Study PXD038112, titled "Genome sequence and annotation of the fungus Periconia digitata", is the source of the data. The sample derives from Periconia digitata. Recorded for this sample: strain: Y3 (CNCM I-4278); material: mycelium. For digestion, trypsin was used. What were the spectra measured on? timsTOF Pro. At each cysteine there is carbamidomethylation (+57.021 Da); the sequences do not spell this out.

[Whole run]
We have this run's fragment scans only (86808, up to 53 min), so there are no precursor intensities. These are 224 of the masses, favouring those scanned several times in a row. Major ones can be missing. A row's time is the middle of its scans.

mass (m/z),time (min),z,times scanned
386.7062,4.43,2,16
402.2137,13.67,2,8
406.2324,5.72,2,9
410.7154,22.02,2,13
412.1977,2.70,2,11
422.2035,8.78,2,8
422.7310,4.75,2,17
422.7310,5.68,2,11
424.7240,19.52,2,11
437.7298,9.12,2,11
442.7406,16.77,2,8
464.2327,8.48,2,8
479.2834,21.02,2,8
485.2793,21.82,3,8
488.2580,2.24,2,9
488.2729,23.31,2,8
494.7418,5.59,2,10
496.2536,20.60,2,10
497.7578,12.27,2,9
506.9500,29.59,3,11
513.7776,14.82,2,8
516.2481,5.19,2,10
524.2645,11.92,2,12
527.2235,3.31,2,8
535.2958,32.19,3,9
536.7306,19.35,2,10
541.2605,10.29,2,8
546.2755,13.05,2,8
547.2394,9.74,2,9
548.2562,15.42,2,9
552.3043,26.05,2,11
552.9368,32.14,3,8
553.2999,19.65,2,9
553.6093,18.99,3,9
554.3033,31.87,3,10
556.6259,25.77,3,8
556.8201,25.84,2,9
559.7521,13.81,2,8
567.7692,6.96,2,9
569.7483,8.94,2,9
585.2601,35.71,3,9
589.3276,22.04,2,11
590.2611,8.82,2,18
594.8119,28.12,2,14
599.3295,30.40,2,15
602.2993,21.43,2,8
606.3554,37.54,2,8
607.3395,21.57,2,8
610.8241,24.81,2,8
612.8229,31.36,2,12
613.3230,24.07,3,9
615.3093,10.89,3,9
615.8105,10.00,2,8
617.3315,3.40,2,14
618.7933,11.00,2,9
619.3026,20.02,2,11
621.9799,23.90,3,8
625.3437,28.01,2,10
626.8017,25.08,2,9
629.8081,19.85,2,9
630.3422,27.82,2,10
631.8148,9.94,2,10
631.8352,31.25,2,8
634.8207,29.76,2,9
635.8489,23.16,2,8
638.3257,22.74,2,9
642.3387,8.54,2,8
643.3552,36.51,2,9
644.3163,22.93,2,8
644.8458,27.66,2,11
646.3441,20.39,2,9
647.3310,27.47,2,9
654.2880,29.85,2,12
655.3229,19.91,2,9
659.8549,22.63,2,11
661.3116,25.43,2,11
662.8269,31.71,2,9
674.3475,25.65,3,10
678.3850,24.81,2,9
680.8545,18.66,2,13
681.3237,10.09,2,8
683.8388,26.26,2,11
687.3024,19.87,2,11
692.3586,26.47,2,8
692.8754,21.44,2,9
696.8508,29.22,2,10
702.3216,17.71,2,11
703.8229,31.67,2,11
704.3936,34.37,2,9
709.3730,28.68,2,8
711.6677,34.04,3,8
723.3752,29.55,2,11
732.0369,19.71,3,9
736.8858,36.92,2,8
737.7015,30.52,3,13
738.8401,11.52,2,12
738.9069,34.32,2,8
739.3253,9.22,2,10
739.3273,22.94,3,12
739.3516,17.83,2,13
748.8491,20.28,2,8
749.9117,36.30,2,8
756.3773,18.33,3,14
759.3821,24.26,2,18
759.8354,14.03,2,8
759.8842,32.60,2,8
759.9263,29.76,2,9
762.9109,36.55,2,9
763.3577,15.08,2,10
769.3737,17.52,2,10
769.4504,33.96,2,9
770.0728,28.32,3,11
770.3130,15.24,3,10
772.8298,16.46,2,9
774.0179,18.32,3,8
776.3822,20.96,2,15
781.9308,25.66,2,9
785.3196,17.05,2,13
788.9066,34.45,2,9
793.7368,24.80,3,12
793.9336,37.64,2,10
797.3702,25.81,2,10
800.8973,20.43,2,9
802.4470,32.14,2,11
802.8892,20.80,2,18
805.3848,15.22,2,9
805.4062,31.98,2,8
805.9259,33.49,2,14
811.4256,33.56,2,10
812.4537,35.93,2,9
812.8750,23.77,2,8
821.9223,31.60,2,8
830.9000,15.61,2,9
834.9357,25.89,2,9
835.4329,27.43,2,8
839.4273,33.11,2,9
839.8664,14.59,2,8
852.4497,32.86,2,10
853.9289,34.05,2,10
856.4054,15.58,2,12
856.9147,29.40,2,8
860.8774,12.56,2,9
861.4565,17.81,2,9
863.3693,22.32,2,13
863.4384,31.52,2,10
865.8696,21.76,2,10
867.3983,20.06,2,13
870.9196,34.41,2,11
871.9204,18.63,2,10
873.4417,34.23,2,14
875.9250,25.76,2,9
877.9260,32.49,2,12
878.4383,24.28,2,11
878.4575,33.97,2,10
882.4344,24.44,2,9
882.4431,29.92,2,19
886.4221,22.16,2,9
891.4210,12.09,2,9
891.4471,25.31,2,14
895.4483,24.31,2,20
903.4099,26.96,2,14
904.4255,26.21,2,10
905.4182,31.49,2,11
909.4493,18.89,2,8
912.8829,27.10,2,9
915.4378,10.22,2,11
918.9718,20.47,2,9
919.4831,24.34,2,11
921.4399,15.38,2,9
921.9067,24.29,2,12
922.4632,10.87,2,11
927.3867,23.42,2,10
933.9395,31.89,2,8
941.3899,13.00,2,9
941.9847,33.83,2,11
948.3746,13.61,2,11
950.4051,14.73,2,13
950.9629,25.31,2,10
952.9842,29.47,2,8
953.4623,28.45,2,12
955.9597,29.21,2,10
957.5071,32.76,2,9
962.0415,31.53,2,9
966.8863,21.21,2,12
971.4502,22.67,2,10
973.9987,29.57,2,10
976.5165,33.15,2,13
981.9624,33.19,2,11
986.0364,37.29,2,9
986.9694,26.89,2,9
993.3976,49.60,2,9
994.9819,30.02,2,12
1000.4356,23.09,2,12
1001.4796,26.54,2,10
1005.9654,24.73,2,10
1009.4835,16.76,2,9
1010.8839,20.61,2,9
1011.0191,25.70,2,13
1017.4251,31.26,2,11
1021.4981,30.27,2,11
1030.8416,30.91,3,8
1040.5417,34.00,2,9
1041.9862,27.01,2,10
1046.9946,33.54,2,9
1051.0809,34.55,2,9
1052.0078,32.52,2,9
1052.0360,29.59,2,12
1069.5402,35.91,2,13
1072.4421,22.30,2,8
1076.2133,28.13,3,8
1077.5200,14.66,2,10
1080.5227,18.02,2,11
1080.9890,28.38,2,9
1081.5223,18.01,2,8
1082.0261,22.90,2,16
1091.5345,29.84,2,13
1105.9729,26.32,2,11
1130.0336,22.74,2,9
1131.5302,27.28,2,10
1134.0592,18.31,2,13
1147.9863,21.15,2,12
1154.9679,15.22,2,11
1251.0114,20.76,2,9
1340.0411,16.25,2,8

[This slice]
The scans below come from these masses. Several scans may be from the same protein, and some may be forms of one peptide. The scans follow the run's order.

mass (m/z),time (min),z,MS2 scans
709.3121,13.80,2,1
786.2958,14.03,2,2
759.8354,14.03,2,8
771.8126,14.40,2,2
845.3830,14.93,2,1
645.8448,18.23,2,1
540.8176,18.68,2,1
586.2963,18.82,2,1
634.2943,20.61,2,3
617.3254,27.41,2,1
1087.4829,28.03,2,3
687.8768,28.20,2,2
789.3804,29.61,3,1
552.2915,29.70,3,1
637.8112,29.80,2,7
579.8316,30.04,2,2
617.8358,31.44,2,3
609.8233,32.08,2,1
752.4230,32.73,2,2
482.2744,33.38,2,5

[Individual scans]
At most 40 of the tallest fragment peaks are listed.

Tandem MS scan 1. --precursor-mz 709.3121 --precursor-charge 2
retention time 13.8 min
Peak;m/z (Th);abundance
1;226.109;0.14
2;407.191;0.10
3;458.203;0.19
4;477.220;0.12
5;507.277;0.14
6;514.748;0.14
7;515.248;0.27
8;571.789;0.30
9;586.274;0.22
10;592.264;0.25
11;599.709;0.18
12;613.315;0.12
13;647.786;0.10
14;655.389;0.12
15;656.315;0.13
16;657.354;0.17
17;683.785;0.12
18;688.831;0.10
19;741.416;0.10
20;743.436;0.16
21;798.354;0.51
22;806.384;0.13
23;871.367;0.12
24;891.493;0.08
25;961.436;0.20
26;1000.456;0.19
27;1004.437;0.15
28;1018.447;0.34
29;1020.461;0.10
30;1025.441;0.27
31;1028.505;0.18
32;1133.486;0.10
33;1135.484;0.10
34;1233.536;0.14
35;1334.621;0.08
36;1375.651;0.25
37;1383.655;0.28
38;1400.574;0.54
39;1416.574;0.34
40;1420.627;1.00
Candidate peptides:
* GQVDGYSYTDANK (strong)
Source protein: Cytochrome c (PDIGIT_LOCUS12713, A0A9W4UR09)
Peak annotations: 798.35 -> y7; 1018.45 -> y9; 961.44 -> y8; 1000.46 -> y9-H2O; 1133.49 -> y10

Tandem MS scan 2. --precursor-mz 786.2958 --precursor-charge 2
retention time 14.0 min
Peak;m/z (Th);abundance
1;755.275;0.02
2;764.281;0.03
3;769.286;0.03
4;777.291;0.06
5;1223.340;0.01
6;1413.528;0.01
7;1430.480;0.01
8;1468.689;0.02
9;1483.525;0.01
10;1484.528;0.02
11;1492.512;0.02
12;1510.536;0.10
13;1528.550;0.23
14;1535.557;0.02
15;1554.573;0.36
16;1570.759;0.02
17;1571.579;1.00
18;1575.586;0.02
Candidate peptides:
* TGQVDGYSYTDANK, carrying an iron(III) ion in place of three protons (+52.911 Da) at an undetermined site (weak)
Source protein: Cytochrome c (PDIGIT_LOCUS12713, A0A9W4UR09), if the peptide is right
Peak annotations: 1571.58 -> p; 777.29 -> p-H2O++; 1413.53 -> y12

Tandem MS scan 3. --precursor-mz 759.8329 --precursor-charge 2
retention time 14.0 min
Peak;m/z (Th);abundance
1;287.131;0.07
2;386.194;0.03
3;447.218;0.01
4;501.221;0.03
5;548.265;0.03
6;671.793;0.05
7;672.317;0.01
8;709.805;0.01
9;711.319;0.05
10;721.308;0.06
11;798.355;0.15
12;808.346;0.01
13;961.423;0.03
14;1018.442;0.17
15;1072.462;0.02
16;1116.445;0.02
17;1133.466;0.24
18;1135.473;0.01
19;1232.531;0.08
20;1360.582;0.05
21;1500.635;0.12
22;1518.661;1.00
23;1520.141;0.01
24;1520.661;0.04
Compared with scan 1, this peptide measures about 101.04 Da heavier. Shared peaks include scan 1's y7, y8, y9 and y10.
Candidate peptides:
* TGQVDGYSYTDANK (very strong)
Source protein: Cytochrome c (PDIGIT_LOCUS12713, A0A9W4UR09)
Peak annotations: 1518.66 -> p; 1133.47 -> y10; 1018.44 -> y9; 798.36 -> y7; 1232.53 -> y11; 287.13 -> b3; 721.31 -> b7; 1360.58 -> y12; 711.32 -> y6; 671.79 -> y12-H2O++; 548.27 -> y5; 961.42 -> y8; 386.19 -> b4; 501.22 -> b5; 1116.45 -> y10-NH3; 1072.46 -> b10; 447.22 -> y4; 808.35 -> b8

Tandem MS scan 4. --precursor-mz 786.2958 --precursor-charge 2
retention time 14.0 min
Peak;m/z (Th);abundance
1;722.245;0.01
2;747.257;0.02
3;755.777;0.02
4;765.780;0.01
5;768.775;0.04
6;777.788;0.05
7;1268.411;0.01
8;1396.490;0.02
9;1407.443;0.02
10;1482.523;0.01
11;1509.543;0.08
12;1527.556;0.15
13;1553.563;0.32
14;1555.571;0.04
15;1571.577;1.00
Candidate peptides:
* TGQVDGYSYTDANK + an iron(III) ion in place of three protons (+52.911 Da) (site open) (weak)
Source protein: Cytochrome c (PDIGIT_LOCUS12713, A0A9W4UR09), if the peptide is right
Peak annotations: 1571.58 -> p; 777.79 -> p-NH3++; 1407.44 -> b13-H2O; 1396.49 -> y12-NH3; 1268.41 -> y11-NH3

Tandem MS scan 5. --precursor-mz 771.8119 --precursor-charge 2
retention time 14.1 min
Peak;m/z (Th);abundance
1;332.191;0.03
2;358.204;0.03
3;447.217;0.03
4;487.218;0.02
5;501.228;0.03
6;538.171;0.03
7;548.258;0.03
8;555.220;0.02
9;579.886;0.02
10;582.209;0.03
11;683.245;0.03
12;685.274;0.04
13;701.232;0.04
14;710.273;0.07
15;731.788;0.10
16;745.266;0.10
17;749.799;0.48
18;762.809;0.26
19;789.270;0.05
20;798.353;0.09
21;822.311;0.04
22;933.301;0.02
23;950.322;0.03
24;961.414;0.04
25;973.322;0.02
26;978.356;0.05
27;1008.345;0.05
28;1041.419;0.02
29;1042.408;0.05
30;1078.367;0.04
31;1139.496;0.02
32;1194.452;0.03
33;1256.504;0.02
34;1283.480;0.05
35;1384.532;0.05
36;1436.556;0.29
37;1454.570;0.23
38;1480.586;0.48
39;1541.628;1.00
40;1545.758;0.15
Candidate peptides: unknown

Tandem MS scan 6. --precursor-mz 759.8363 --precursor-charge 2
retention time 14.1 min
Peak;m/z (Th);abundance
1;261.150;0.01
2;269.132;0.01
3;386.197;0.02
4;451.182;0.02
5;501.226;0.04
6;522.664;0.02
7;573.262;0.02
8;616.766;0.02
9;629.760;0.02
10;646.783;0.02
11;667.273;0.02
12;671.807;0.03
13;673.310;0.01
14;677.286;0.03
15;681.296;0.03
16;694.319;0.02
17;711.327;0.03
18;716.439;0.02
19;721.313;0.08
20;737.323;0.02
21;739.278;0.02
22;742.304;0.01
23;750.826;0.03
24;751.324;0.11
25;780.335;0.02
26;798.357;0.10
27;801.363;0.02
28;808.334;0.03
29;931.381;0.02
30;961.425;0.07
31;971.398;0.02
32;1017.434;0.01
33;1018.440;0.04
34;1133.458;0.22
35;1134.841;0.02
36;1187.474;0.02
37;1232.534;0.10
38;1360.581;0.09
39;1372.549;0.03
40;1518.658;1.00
The same precursor as scan 3 and at about the same time. Recurring here: scan 3's b8, y6, y7, y8, y9, y10, y11 and y12.
Candidate peptides:
* TGQVDGYSYTDANK (very strong)
Source protein: Cytochrome c (PDIGIT_LOCUS12713, A0A9W4UR09)
Peak annotations: 1518.66 -> p; 1133.46 -> y10; 751.32 -> p-NH3++; 798.36 -> y7; 1232.53 -> y11; 1360.58 -> y12; 721.31 -> b7; 961.43 -> y8; 1018.44 -> y9; 501.23 -> b5; 711.33 -> y6; 750.83 -> p-H2O++; 808.33 -> b8; 671.81 -> y12-H2O++; 1372.55 -> b13; 780.34 -> y7-H2O; 616.77 -> y11++; 386.20 -> b4; 1187.47 -> b11; 971.40 -> b9; 261.15 -> y2

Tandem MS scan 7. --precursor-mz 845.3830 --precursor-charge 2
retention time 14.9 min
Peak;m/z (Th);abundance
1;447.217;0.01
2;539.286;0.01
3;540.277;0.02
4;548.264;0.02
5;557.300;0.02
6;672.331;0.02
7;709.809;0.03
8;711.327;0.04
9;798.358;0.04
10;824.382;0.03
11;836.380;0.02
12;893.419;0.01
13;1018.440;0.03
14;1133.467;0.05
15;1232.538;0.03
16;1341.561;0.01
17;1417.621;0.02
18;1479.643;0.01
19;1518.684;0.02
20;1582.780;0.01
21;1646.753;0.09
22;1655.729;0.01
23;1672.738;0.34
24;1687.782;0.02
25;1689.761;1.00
Against scan 6, the neutral mass is about 171.09 Da heavier. Shared peaks include scan 6's y6, y7, y9, y10 and y11. Moved by the same mass: that scan's b4 to 557.30 (b5 here), b5 to 672.33 (b6 here).
Candidate peptides:
* [Carbamyl]-KTGQVDGYSYTDANK (strong)
Source protein: Cytochrome c (PDIGIT_LOCUS12713, A0A9W4UR09)
Peak annotations: 1689.76 -> p; 1133.47 -> y10; 798.36 -> y7; 711.33 -> y6; 1232.54 -> y11; 1018.44 -> y9; 1417.62 -> y13; 540.28 -> b5-NH3; 557.30 -> b5; 548.26 -> y5; 672.33 -> b6; 836.38 -> p-H2O++; 447.22 -> y4; 539.29 -> b5-H2O; 1341.56 -> b12-NH3

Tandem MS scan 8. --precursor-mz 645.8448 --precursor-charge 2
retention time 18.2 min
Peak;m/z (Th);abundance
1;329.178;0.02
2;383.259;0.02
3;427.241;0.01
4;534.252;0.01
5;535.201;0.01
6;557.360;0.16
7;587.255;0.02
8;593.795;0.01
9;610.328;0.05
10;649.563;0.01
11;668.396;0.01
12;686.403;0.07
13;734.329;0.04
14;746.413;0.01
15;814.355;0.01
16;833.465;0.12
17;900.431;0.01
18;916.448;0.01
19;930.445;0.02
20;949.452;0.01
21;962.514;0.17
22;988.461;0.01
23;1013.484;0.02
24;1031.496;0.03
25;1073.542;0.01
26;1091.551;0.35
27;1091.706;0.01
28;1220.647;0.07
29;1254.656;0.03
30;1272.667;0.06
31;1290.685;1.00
Candidate peptides:
* AKEEFEPVTLK (very strong)
Source protein: Ubiquitin carboxyl-terminal hydrolase (PDIGIT_LOCUS8291, A0A9W4XVY7)
Peak annotations: 1290.69 -> p; 1091.55 -> y9; 962.51 -> y8; 557.36 -> y5; 833.47 -> y7; 686.40 -> y6; 610.33 -> y10++; 734.33 -> b6; 1031.50 -> b9; 930.45 -> b8; 1013.48 -> b9-H2O; 329.18 -> b3; 535.20 -> internal EEFE; 1073.54 -> y9-H2O; 814.36 -> b7-NH3; 534.25 -> internal KEEF; 668.40 -> y6-H2O

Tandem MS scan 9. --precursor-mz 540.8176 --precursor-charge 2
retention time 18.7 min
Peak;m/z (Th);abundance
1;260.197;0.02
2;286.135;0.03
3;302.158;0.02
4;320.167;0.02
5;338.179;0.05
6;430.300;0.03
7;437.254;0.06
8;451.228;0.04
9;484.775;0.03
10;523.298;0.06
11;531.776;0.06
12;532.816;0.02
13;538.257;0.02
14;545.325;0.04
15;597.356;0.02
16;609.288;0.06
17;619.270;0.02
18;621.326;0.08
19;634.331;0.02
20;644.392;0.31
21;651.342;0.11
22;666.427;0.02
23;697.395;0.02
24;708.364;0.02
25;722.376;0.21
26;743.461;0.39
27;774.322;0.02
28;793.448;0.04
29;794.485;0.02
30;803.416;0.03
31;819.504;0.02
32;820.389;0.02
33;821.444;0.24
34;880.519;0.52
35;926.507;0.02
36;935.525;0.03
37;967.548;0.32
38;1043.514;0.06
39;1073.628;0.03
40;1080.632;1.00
Candidate peptides:
* LSHVVDAVLK (very strong)
Source protein: Ubiquitin carboxyl-terminal hydrolase (PDIGIT_LOCUS8291, A0A9W4XVY7)
Peak annotations: 1080.63 -> p; 880.52 -> y8; 743.46 -> y7; 967.55 -> y9; 644.39 -> y6; 821.44 -> b8; 722.38 -> b7; 651.34 -> b6; 338.18 -> b3; 451.23 -> internal HVVD; 793.45 -> a8; 545.33 -> y5; 286.14 -> internal VDA; 430.30 -> y4; 260.20 -> y2; 320.17 -> b3-H2O

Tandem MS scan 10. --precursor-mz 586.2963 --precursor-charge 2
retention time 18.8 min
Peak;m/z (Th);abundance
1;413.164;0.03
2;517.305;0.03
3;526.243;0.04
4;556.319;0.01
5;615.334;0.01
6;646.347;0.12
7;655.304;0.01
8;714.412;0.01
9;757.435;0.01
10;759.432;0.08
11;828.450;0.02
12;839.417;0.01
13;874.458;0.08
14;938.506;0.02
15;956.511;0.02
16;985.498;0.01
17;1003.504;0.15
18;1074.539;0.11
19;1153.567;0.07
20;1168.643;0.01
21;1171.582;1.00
Candidate peptides:
* PAEDLETQLR (very strong)
Source protein: Ubiquitin carboxyl-terminal hydrolase (PDIGIT_LOCUS8291, A0A9W4XVY7)
Peak annotations: 1171.58 -> p; 1003.50 -> y8; 646.35 -> y5; 1074.54 -> y9; 759.43 -> y6; 874.46 -> y7; 526.24 -> b5; 413.16 -> b4; 517.31 -> y4; 985.50 -> y8-H2O

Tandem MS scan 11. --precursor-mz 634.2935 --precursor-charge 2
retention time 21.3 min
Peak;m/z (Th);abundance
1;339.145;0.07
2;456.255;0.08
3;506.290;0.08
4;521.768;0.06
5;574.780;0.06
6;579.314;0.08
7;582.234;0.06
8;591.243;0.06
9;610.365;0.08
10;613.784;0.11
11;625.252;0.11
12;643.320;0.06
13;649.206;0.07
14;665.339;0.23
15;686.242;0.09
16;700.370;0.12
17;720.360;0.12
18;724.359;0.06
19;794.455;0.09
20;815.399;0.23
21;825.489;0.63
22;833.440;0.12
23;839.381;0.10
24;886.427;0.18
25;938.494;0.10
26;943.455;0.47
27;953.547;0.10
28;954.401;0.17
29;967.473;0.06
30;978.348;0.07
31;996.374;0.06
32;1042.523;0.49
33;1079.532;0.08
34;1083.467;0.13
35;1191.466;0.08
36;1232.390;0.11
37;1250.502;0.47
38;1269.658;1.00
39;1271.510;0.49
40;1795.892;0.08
Candidate peptides:
* AIEDDSMPVYK (moderate)
Source protein: OTU domain-containing protein (PDIGIT_LOCUS15788, A0A9W4UT45), if the peptide is right
Peak annotations: 1083.47 -> y9; 839.38 -> y7; 506.29 -> y4; 724.36 -> y6

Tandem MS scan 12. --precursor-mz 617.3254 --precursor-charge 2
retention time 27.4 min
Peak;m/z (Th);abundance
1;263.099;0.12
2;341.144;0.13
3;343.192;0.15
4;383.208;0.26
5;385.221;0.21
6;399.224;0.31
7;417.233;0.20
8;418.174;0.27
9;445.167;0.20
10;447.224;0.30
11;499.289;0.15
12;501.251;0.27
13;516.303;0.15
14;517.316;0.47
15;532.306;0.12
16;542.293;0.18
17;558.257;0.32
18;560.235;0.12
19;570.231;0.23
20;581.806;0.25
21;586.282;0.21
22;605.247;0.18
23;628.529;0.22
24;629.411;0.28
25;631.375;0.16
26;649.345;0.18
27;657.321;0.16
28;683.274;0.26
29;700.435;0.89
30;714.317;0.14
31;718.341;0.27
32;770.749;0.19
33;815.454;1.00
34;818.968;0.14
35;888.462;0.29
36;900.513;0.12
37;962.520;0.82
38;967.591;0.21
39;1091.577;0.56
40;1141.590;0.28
Candidate peptides:
* AAEFDAIVAQAK (very strong)
Source protein: OTU domain-containing protein (PDIGIT_LOCUS15788, A0A9W4UT45)
Peak annotations: 815.45 -> y8; 700.44 -> y7; 962.52 -> y9; 1091.58 -> y10; 399.22 -> y8-H2O++; 447.22 -> internal FDAI; 888.46 -> b9; 718.34 -> b7; 581.81 -> y11++; 605.25 -> b6; 499.29 -> y5-NH3

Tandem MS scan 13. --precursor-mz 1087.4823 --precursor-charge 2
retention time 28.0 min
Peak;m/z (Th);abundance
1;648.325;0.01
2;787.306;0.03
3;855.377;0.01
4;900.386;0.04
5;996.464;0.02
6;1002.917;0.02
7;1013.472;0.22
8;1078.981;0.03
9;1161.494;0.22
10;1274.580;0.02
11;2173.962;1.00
Candidate peptides:
* GLQDDEELLPEDGDTGSAANK (weak)
Source protein: Ubiquitin carboxyl-terminal hydrolase (PDIGIT_LOCUS8291, A0A9W4XVY7), if the peptide is right
Peak annotations: 2173.96 -> p; 1161.49 -> y12; 1013.47 -> b9; 900.39 -> b8; 787.31 -> b7; 1274.58 -> y13; 648.33 -> y7

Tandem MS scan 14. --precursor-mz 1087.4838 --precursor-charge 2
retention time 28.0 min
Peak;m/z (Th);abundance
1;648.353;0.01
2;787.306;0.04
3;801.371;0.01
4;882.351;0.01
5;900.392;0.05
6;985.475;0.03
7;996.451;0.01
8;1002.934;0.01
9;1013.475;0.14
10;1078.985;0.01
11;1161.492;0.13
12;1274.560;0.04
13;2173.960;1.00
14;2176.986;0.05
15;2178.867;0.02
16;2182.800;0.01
Candidate peptides:
* GLQDDEELLPEDGDTGSAANK (weak)
Source protein: Ubiquitin carboxyl-terminal hydrolase (PDIGIT_LOCUS8291, A0A9W4XVY7), if the peptide is right
Peak annotations: 2173.96 -> p; 1013.48 -> b9; 1161.49 -> y12; 900.39 -> b8; 787.31 -> b7; 996.45 -> b9-NH3; 1078.99 -> p-NH3++

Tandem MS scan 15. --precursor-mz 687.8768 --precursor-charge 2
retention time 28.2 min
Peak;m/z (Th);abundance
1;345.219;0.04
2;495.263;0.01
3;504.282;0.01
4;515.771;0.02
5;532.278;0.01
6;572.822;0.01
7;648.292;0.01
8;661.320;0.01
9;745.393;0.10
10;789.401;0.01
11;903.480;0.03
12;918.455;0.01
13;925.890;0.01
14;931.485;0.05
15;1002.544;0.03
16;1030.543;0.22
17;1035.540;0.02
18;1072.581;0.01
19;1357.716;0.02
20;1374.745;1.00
Candidate peptides:
* RFEVVNWVPTK (moderate)
Source protein: Ubiquitin carboxyl-terminal hydrolase (PDIGIT_LOCUS8291, A0A9W4XVY7), if the peptide is right
Peak annotations: 1374.75 -> p; 1030.54 -> b8; 745.39 -> b6; 931.49 -> b7; 345.22 -> y3; 1002.54 -> a8; 903.48 -> a7; 515.77 -> b8++; 532.28 -> b4

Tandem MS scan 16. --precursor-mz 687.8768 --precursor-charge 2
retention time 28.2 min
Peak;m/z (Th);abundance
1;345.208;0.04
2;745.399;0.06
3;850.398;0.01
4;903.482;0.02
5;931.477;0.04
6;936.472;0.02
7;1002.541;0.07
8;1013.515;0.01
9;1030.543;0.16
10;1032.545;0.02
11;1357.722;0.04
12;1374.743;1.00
Candidate peptides:
* RFEVVNWVPTK (strong)
Source protein: Ubiquitin carboxyl-terminal hydrolase (PDIGIT_LOCUS8291, A0A9W4XVY7)
Peak annotations: 1030.54 -> b8; 745.40 -> b6; 931.48 -> b7; 345.21 -> y3; 903.48 -> a7; 1013.52 -> b8-NH3

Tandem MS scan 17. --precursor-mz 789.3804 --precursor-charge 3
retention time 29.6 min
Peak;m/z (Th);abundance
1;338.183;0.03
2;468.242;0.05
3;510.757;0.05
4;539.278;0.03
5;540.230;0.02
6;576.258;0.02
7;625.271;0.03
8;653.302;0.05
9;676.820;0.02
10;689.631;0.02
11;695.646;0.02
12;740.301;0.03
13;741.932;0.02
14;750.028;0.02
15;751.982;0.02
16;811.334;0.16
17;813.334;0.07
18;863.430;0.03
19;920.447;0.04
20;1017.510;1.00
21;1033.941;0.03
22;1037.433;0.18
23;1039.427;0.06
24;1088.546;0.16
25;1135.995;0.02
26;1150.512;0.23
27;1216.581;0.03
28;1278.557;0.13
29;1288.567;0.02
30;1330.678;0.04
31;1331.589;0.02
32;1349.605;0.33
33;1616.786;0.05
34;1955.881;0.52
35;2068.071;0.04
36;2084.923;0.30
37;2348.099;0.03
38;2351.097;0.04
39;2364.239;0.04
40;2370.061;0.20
Candidate peptides:
* [Acetyl]-ACTHIDAPELQAPGPNQSVYR (strong)
Source protein: Ubiquitin carboxyl-terminal hydrolase (PDIGIT_LOCUS8291, A0A9W4XVY7)
Peak annotations: 1017.51 -> y9; 1349.61 -> b12; 1150.51 -> b10; 1037.43 -> b9; 1088.55 -> y10; 811.33 -> b7; 1278.56 -> b11; 468.24 -> internal PELQ; 920.45 -> y8; 863.43 -> y7; 740.30 -> b6; 1216.58 -> y11; 625.27 -> b5; 539.28 -> internal PELQA; 338.18 -> y2; 1331.59 -> b12-H2O

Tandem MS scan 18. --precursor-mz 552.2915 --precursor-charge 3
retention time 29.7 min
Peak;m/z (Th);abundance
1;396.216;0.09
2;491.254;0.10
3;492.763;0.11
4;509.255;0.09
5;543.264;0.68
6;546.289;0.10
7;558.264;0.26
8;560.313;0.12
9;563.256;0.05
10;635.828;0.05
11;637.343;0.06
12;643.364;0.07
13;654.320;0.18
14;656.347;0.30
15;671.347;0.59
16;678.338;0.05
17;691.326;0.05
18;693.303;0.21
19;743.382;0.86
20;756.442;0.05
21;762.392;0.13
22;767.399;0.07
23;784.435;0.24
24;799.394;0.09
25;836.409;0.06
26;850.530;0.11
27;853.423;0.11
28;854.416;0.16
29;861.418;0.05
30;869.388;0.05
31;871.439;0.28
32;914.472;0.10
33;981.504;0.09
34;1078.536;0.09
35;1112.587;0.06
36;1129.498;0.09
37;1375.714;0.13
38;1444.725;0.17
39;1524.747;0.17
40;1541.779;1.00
Candidate peptides:
* LPANFQLQSIVCHK (very strong)
Source protein: Ubiquitin carboxyl-terminal hydrolase (PDIGIT_LOCUS8291, A0A9W4XVY7)
Peak annotations: 1541.78 -> y13; 743.38 -> y6; 543.26 -> y4; 671.35 -> b6; 656.35 -> y5; 871.44 -> y7; 558.26 -> internal PANFQ; 784.44 -> b7; 654.32 -> b6-NH3; 1444.73 -> y12; 1524.75 -> y13-NH3; 854.42 -> y7-NH3; 762.39 -> y13-H2O++; 492.76 -> y8++; 853.42 -> y7-H2O; 546.29 -> p-H2O+++; 981.50 -> b9-H2O; 396.22 -> b4; 767.40 -> b7-NH3; 1112.59 -> y9; 678.34 -> y11-H2O++

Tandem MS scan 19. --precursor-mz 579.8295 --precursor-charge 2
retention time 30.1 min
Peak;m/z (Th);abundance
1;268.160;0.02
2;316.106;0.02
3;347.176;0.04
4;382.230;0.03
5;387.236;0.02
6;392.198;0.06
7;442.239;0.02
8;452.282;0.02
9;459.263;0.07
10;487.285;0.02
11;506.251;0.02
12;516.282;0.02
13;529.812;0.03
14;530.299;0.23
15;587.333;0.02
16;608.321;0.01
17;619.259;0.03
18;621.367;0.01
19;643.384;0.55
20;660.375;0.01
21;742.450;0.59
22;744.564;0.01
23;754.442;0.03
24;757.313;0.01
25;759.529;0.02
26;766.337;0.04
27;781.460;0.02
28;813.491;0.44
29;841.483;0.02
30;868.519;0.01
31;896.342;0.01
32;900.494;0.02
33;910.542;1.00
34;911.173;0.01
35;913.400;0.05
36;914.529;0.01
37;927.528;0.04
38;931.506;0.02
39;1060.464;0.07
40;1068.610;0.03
Candidate peptides:
* TFPAVLAVNAR (very strong)
Source protein: Ubiquitin carboxyl-terminal hydrolase (PDIGIT_LOCUS8291, A0A9W4XVY7)
Peak annotations: 910.54 -> y9; 742.45 -> y7; 643.38 -> y6; 813.49 -> y8; 530.30 -> y5; 459.26 -> y4; 781.46 -> b8-H2O; 442.24 -> y4-NH3; 452.28 -> internal PAVLA; 516.28 -> b5

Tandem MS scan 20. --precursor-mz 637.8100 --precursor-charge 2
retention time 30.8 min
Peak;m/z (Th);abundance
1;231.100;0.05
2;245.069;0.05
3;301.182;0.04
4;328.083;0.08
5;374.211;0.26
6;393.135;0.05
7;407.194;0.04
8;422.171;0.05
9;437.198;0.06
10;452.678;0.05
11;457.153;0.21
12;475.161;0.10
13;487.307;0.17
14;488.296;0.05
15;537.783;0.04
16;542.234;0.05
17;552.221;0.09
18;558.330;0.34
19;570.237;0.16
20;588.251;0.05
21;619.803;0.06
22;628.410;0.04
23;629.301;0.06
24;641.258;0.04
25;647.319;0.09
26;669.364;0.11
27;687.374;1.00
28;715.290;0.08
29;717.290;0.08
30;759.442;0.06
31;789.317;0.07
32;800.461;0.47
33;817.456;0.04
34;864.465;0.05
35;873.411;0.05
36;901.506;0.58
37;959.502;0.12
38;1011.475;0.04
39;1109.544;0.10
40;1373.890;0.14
Candidate peptides:
* [Acetyl]-SDETLEALQAR (very strong)
Source protein: OTU domain-containing protein (PDIGIT_LOCUS15788, A0A9W4UT45)
Peak annotations: 687.37 -> y6; 901.51 -> y8; 800.46 -> y7; 558.33 -> y5; 374.21 -> y3; 457.15 -> b4-H2O; 487.31 -> y4; 570.24 -> b5-H2O; 669.36 -> y6-H2O; 475.16 -> b4; 717.29 -> b6; 629.30 -> p-NH3++; 588.25 -> b5; 1011.48 -> b9-H2O

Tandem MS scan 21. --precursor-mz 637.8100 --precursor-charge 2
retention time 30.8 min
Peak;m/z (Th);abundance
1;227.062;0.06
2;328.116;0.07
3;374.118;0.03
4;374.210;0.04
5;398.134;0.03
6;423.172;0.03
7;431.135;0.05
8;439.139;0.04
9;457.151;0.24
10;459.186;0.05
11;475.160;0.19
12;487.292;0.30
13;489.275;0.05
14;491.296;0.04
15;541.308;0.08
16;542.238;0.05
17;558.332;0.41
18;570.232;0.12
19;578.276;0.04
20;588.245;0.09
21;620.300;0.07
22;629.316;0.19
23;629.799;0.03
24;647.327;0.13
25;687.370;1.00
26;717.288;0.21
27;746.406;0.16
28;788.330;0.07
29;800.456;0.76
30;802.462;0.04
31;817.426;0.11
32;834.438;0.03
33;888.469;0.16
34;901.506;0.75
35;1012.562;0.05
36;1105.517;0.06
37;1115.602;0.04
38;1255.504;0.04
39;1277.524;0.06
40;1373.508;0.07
The same precursor as scan 20 and at about the same time. Shared peaks include scan 20's b4, b5, b6, y3, y5, y6, y7 and y8.
Candidate peptides:
* [Acetyl]-SDETLEALQAR (very strong)
Source protein: OTU domain-containing protein (PDIGIT_LOCUS15788, A0A9W4UT45)
Peak annotations: 687.37 -> y6; 800.46 -> y7; 901.51 -> y8; 558.33 -> y5; 487.29 -> y4; 457.15 -> b4-H2O; 717.29 -> b6; 475.16 -> b4; 570.23 -> b5-H2O; 588.25 -> b5; 541.31 -> y5-NH3; 788.33 -> b7; 227.06 -> b2-H2O; 374.21 -> y3; 374.12 -> b3

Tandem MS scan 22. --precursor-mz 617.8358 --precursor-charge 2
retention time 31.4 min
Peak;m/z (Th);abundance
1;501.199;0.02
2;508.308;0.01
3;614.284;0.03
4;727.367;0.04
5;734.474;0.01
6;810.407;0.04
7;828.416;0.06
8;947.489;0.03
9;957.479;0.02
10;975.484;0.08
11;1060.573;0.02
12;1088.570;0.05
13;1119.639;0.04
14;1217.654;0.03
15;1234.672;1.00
Candidate peptides:
* DRNDLITFLK (very strong)
Source protein: Cytochrome c (PDIGIT_LOCUS12713, A0A9W4UR09)
Peak annotations: 1234.67 -> p; 975.48 -> b8; 828.42 -> b7; 1088.57 -> b9; 727.37 -> b6; 810.41 -> b7-H2O; 1119.64 -> y9; 614.28 -> b5; 947.49 -> a8; 501.20 -> b4; 1060.57 -> a9; 957.48 -> b8-H2O; 508.31 -> y4; 734.47 -> y6

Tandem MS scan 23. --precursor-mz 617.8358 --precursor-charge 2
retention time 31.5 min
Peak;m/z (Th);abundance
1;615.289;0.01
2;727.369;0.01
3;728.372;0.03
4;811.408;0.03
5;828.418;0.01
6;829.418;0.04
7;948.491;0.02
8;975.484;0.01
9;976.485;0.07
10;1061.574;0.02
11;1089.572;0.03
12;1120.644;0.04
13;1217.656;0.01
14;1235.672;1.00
Same precursor as scan 22 and at about the same time. Recurring here: scan 22's b6, b7 and b8.
Candidate peptides:
* DRNDLITFLK (strong)
Source protein: Cytochrome c (PDIGIT_LOCUS12713, A0A9W4UR09)
Peak annotations: 811.41 -> b7-NH3; 975.48 -> b8; 828.42 -> b7; 727.37 -> b6

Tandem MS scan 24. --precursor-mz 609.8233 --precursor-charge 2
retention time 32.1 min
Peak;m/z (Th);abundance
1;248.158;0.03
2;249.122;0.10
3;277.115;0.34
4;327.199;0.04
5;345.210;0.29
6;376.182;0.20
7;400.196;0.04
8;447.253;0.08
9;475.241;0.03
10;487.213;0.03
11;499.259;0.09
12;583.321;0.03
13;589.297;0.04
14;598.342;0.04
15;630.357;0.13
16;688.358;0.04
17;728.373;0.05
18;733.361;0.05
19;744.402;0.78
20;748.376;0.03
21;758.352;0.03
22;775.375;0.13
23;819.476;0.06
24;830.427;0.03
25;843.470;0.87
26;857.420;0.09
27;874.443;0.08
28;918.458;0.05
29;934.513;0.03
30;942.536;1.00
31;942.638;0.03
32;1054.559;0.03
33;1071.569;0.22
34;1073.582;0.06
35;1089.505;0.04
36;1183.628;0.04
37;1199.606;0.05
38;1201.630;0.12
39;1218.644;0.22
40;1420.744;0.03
Relative to scan 16, this peptide measures about 156.11 Da lighter. Recurring here: that scan's y3. Shifted by that mass: scan 16's b6 to 589.30 (b5 here), b7 to 775.38 (b6 here), b8 to 874.44 (b7 here).
Candidate peptides:
* FEVVNWVPTK (very strong)
Source protein: Ubiquitin carboxyl-terminal hydrolase (PDIGIT_LOCUS8291, A0A9W4XVY7)
Peak annotations: 942.54 -> y8; 843.47 -> y7; 744.40 -> y6; 277.12 -> b2; 345.21 -> y3; 1218.64 -> p; 1071.57 -> y9; 376.18 -> b3; 630.36 -> y5; 775.38 -> b6; 249.12 -> a2; 857.42 -> b7-NH3; 874.44 -> b7; 400.20 -> internal VNW; 327.20 -> y3-H2O; 589.30 -> b5; 1054.56 -> y9-NH3; 758.35 -> b6-NH3; 248.16 -> y2

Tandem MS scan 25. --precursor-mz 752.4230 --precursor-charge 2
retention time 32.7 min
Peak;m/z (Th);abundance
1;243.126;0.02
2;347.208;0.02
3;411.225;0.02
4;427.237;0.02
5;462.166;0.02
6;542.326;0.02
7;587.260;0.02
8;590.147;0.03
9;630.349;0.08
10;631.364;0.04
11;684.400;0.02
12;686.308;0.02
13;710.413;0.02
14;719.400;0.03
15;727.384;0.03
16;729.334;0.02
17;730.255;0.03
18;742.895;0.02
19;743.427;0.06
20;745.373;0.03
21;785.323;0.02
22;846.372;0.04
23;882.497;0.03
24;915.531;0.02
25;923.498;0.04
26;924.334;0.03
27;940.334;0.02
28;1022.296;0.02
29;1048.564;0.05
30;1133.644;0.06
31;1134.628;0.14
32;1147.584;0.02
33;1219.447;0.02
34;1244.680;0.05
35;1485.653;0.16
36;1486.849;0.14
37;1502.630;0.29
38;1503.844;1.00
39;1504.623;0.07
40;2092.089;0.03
Candidate peptides:
* ELKPLFGPGFTGLK (strong)
Source protein: Ubiquitin carboxyl-terminal hydrolase (PDIGIT_LOCUS8291, A0A9W4XVY7)
Peak annotations: 1503.84 -> p; 743.43 -> p-H2O++; 1133.64 -> y11; 1244.68 -> b12; 923.50 -> y9; 631.36 -> y12++; 719.40 -> y7; 882.50 -> b8; 710.41 -> b6-H2O

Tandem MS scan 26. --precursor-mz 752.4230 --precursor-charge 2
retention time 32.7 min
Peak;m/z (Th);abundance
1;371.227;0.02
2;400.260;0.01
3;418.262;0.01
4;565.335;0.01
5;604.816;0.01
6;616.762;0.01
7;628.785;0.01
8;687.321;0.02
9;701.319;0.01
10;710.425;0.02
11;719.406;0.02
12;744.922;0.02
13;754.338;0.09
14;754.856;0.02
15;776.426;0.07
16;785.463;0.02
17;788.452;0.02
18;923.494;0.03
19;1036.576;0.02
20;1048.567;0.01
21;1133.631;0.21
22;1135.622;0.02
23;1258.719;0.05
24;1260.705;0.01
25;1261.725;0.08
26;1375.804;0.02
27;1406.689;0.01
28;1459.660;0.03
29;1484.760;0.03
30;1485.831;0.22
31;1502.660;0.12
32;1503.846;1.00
Same precursor as scan 25 and at about the same time. The peaks in common include that scan's y7, y9 and y11.
Candidate peptides:
* ELKPLFGPGFTGLK (very strong)
Source protein: Ubiquitin carboxyl-terminal hydrolase (PDIGIT_LOCUS8291, A0A9W4XVY7)
Peak annotations: 1503.85 -> p; 1133.63 -> y11; 1261.73 -> y12; 776.43 -> y8; 923.49 -> y9; 710.43 -> b6-H2O; 1036.58 -> y10; 719.41 -> y7; 371.23 -> b3; 418.26 -> y4; 565.34 -> y5

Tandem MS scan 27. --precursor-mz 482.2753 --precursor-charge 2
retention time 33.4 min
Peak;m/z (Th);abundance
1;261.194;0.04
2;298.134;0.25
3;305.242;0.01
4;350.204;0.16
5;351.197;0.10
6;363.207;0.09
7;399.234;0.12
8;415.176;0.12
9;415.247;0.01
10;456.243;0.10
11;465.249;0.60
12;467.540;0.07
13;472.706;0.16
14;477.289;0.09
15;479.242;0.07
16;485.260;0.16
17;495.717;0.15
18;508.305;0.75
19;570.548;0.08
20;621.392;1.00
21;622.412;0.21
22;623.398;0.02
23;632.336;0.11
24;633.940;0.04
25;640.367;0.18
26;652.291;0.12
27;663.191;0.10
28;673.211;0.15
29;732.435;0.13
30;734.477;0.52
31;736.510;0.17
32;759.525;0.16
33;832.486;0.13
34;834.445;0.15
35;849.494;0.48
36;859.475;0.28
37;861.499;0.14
Compared with scan 22, the neutral mass is about 271.12 Da lighter. Recurring here: scan 22's y4 and y6. Moved by the same mass: scan 22's b6 to 456.24 (b4 here).
Candidate peptides:
* NDLITFLK (very strong)
Source protein: Cytochrome c (PDIGIT_LOCUS12713, A0A9W4UR09)
Peak annotations: 621.39 -> y5; 508.31 -> y4; 734.48 -> y6; 849.49 -> y7; 832.49 -> y7-NH3; 456.24 -> b4

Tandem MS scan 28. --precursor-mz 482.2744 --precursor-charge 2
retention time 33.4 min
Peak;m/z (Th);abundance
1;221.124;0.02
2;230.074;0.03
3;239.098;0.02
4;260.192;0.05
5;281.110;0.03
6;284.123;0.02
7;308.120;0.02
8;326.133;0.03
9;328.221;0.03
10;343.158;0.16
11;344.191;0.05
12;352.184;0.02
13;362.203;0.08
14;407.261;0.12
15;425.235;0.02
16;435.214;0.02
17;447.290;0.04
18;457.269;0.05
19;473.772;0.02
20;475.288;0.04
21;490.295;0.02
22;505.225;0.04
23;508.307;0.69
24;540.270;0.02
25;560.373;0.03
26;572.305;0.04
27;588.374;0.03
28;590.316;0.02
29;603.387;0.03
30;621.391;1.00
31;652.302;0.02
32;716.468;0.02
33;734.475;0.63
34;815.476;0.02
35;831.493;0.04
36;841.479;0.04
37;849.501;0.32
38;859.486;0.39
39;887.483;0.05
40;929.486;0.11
Same precursor as scan 27 and at about the same time. Shared peaks include scan 27's y4, y5, y6 and y7.
Candidate peptides:
* NDLITFLK (very strong)
Source protein: Cytochrome c (PDIGIT_LOCUS12713, A0A9W4UR09)
Peak annotations: 621.39 -> y5; 508.31 -> y4; 734.48 -> y6; 849.50 -> y7; 343.16 -> b3; 407.26 -> y3; 362.20 -> internal ITF; 260.19 -> y2; 344.19 -> internal ITF-H2O; 831.49 -> y7-H2O; 475.29 -> internal LITF; 230.07 -> b2; 326.13 -> b3-NH3; 603.39 -> y5-H2O; 328.22 -> internal LIT; 490.30 -> y4-H2O; 716.47 -> y6-H2O

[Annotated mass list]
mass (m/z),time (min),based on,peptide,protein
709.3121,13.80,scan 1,GQVDGYSYTDANK,Cytochrome c (A0A9W4UR09)
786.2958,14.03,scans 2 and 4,TGQVDGYSYTDANK with an iron(III) ion in place of three protons (+52.911 Da); the site is not settled (only a guess),"Cytochrome c (A0A9W4UR09), if the peptide is right"
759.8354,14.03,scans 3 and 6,TGQVDGYSYTDANK,Cytochrome c (A0A9W4UR09)
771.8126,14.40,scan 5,unlabelled,-
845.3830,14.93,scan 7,[Carbamyl]-KTGQVDGYSYTDANK,Cytochrome c (A0A9W4UR09)
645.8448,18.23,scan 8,AKEEFEPVTLK,Ubiquitin carboxyl-terminal hydrolase (A0A9W4XVY7)
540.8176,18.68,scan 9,LSHVVDAVLK,Ubiquitin carboxyl-terminal hydrolase (A0A9W4XVY7)
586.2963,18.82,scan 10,PAEDLETQLR,Ubiquitin carboxyl-terminal hydrolase (A0A9W4XVY7)
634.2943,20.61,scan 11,AIEDDSMPVYK (uncertain),"OTU domain-containing protein (A0A9W4UT45), if the peptide is right"
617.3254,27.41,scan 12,AAEFDAIVAQAK,OTU domain-containing protein (A0A9W4UT45)
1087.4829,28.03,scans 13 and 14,GLQDDEELLPEDGDTGSAANK (uncertain),"Ubiquitin carboxyl-terminal hydrolase (A0A9W4XVY7), if the peptide is right"
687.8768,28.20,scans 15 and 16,RFEVVNWVPTK,Ubiquitin carboxyl-terminal hydrolase (A0A9W4XVY7)
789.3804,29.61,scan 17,[Acetyl]-ACTHIDAPELQAPGPNQSVYR,Ubiquitin carboxyl-terminal hydrolase (A0A9W4XVY7)
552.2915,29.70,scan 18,LPANFQLQSIVCHK,Ubiquitin carboxyl-terminal hydrolase (A0A9W4XVY7)
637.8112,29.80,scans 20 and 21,[Acetyl]-SDETLEALQAR,OTU domain-containing protein (A0A9W4UT45)
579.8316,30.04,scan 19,TFPAVLAVNAR,Ubiquitin carboxyl-terminal hydrolase (A0A9W4XVY7)
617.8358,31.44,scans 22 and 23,DRNDLITFLK,Cytochrome c (A0A9W4UR09)
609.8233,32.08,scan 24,FEVVNWVPTK,Ubiquitin carboxyl-terminal hydrolase (A0A9W4XVY7)
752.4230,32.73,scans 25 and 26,ELKPLFGPGFTGLK,Ubiquitin carboxyl-terminal hydrolase (A0A9W4XVY7)
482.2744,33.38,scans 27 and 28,NDLITFLK,Cytochrome c (A0A9W4UR09)

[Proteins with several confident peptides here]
- Scans 1, 3, 6, 7, 22, 23, 27 and 28: 5 peptides of Cytochrome c (PDIGIT_LOCUS12713, A0A9W4UR09). These scans cover residues 92-106 and 143-152 of its 156 residues. Scans 2 and 4 may belong here too.
- Scans 8, 9, 10, 16, 17, 18, 19, 24, 25 and 26: 9 peptides of Ubiquitin carboxyl-terminal hydrolase (PDIGIT_LOCUS8291, A0A9W4XVY7). These scans cover residues 2-22, 124-133, 291-304, 342-351, 487-497, 530-551 and 729-742 of its 796 residues. Scans 13, 14 and 15 may belong here too.
- Scans 12, 20 and 21: 2 peptides of OTU domain-containing protein (PDIGIT_LOCUS15788, A0A9W4UT45). These scans cover residues 2-12 and 128-139 of its 315 residues. Scan 11 may belong here too.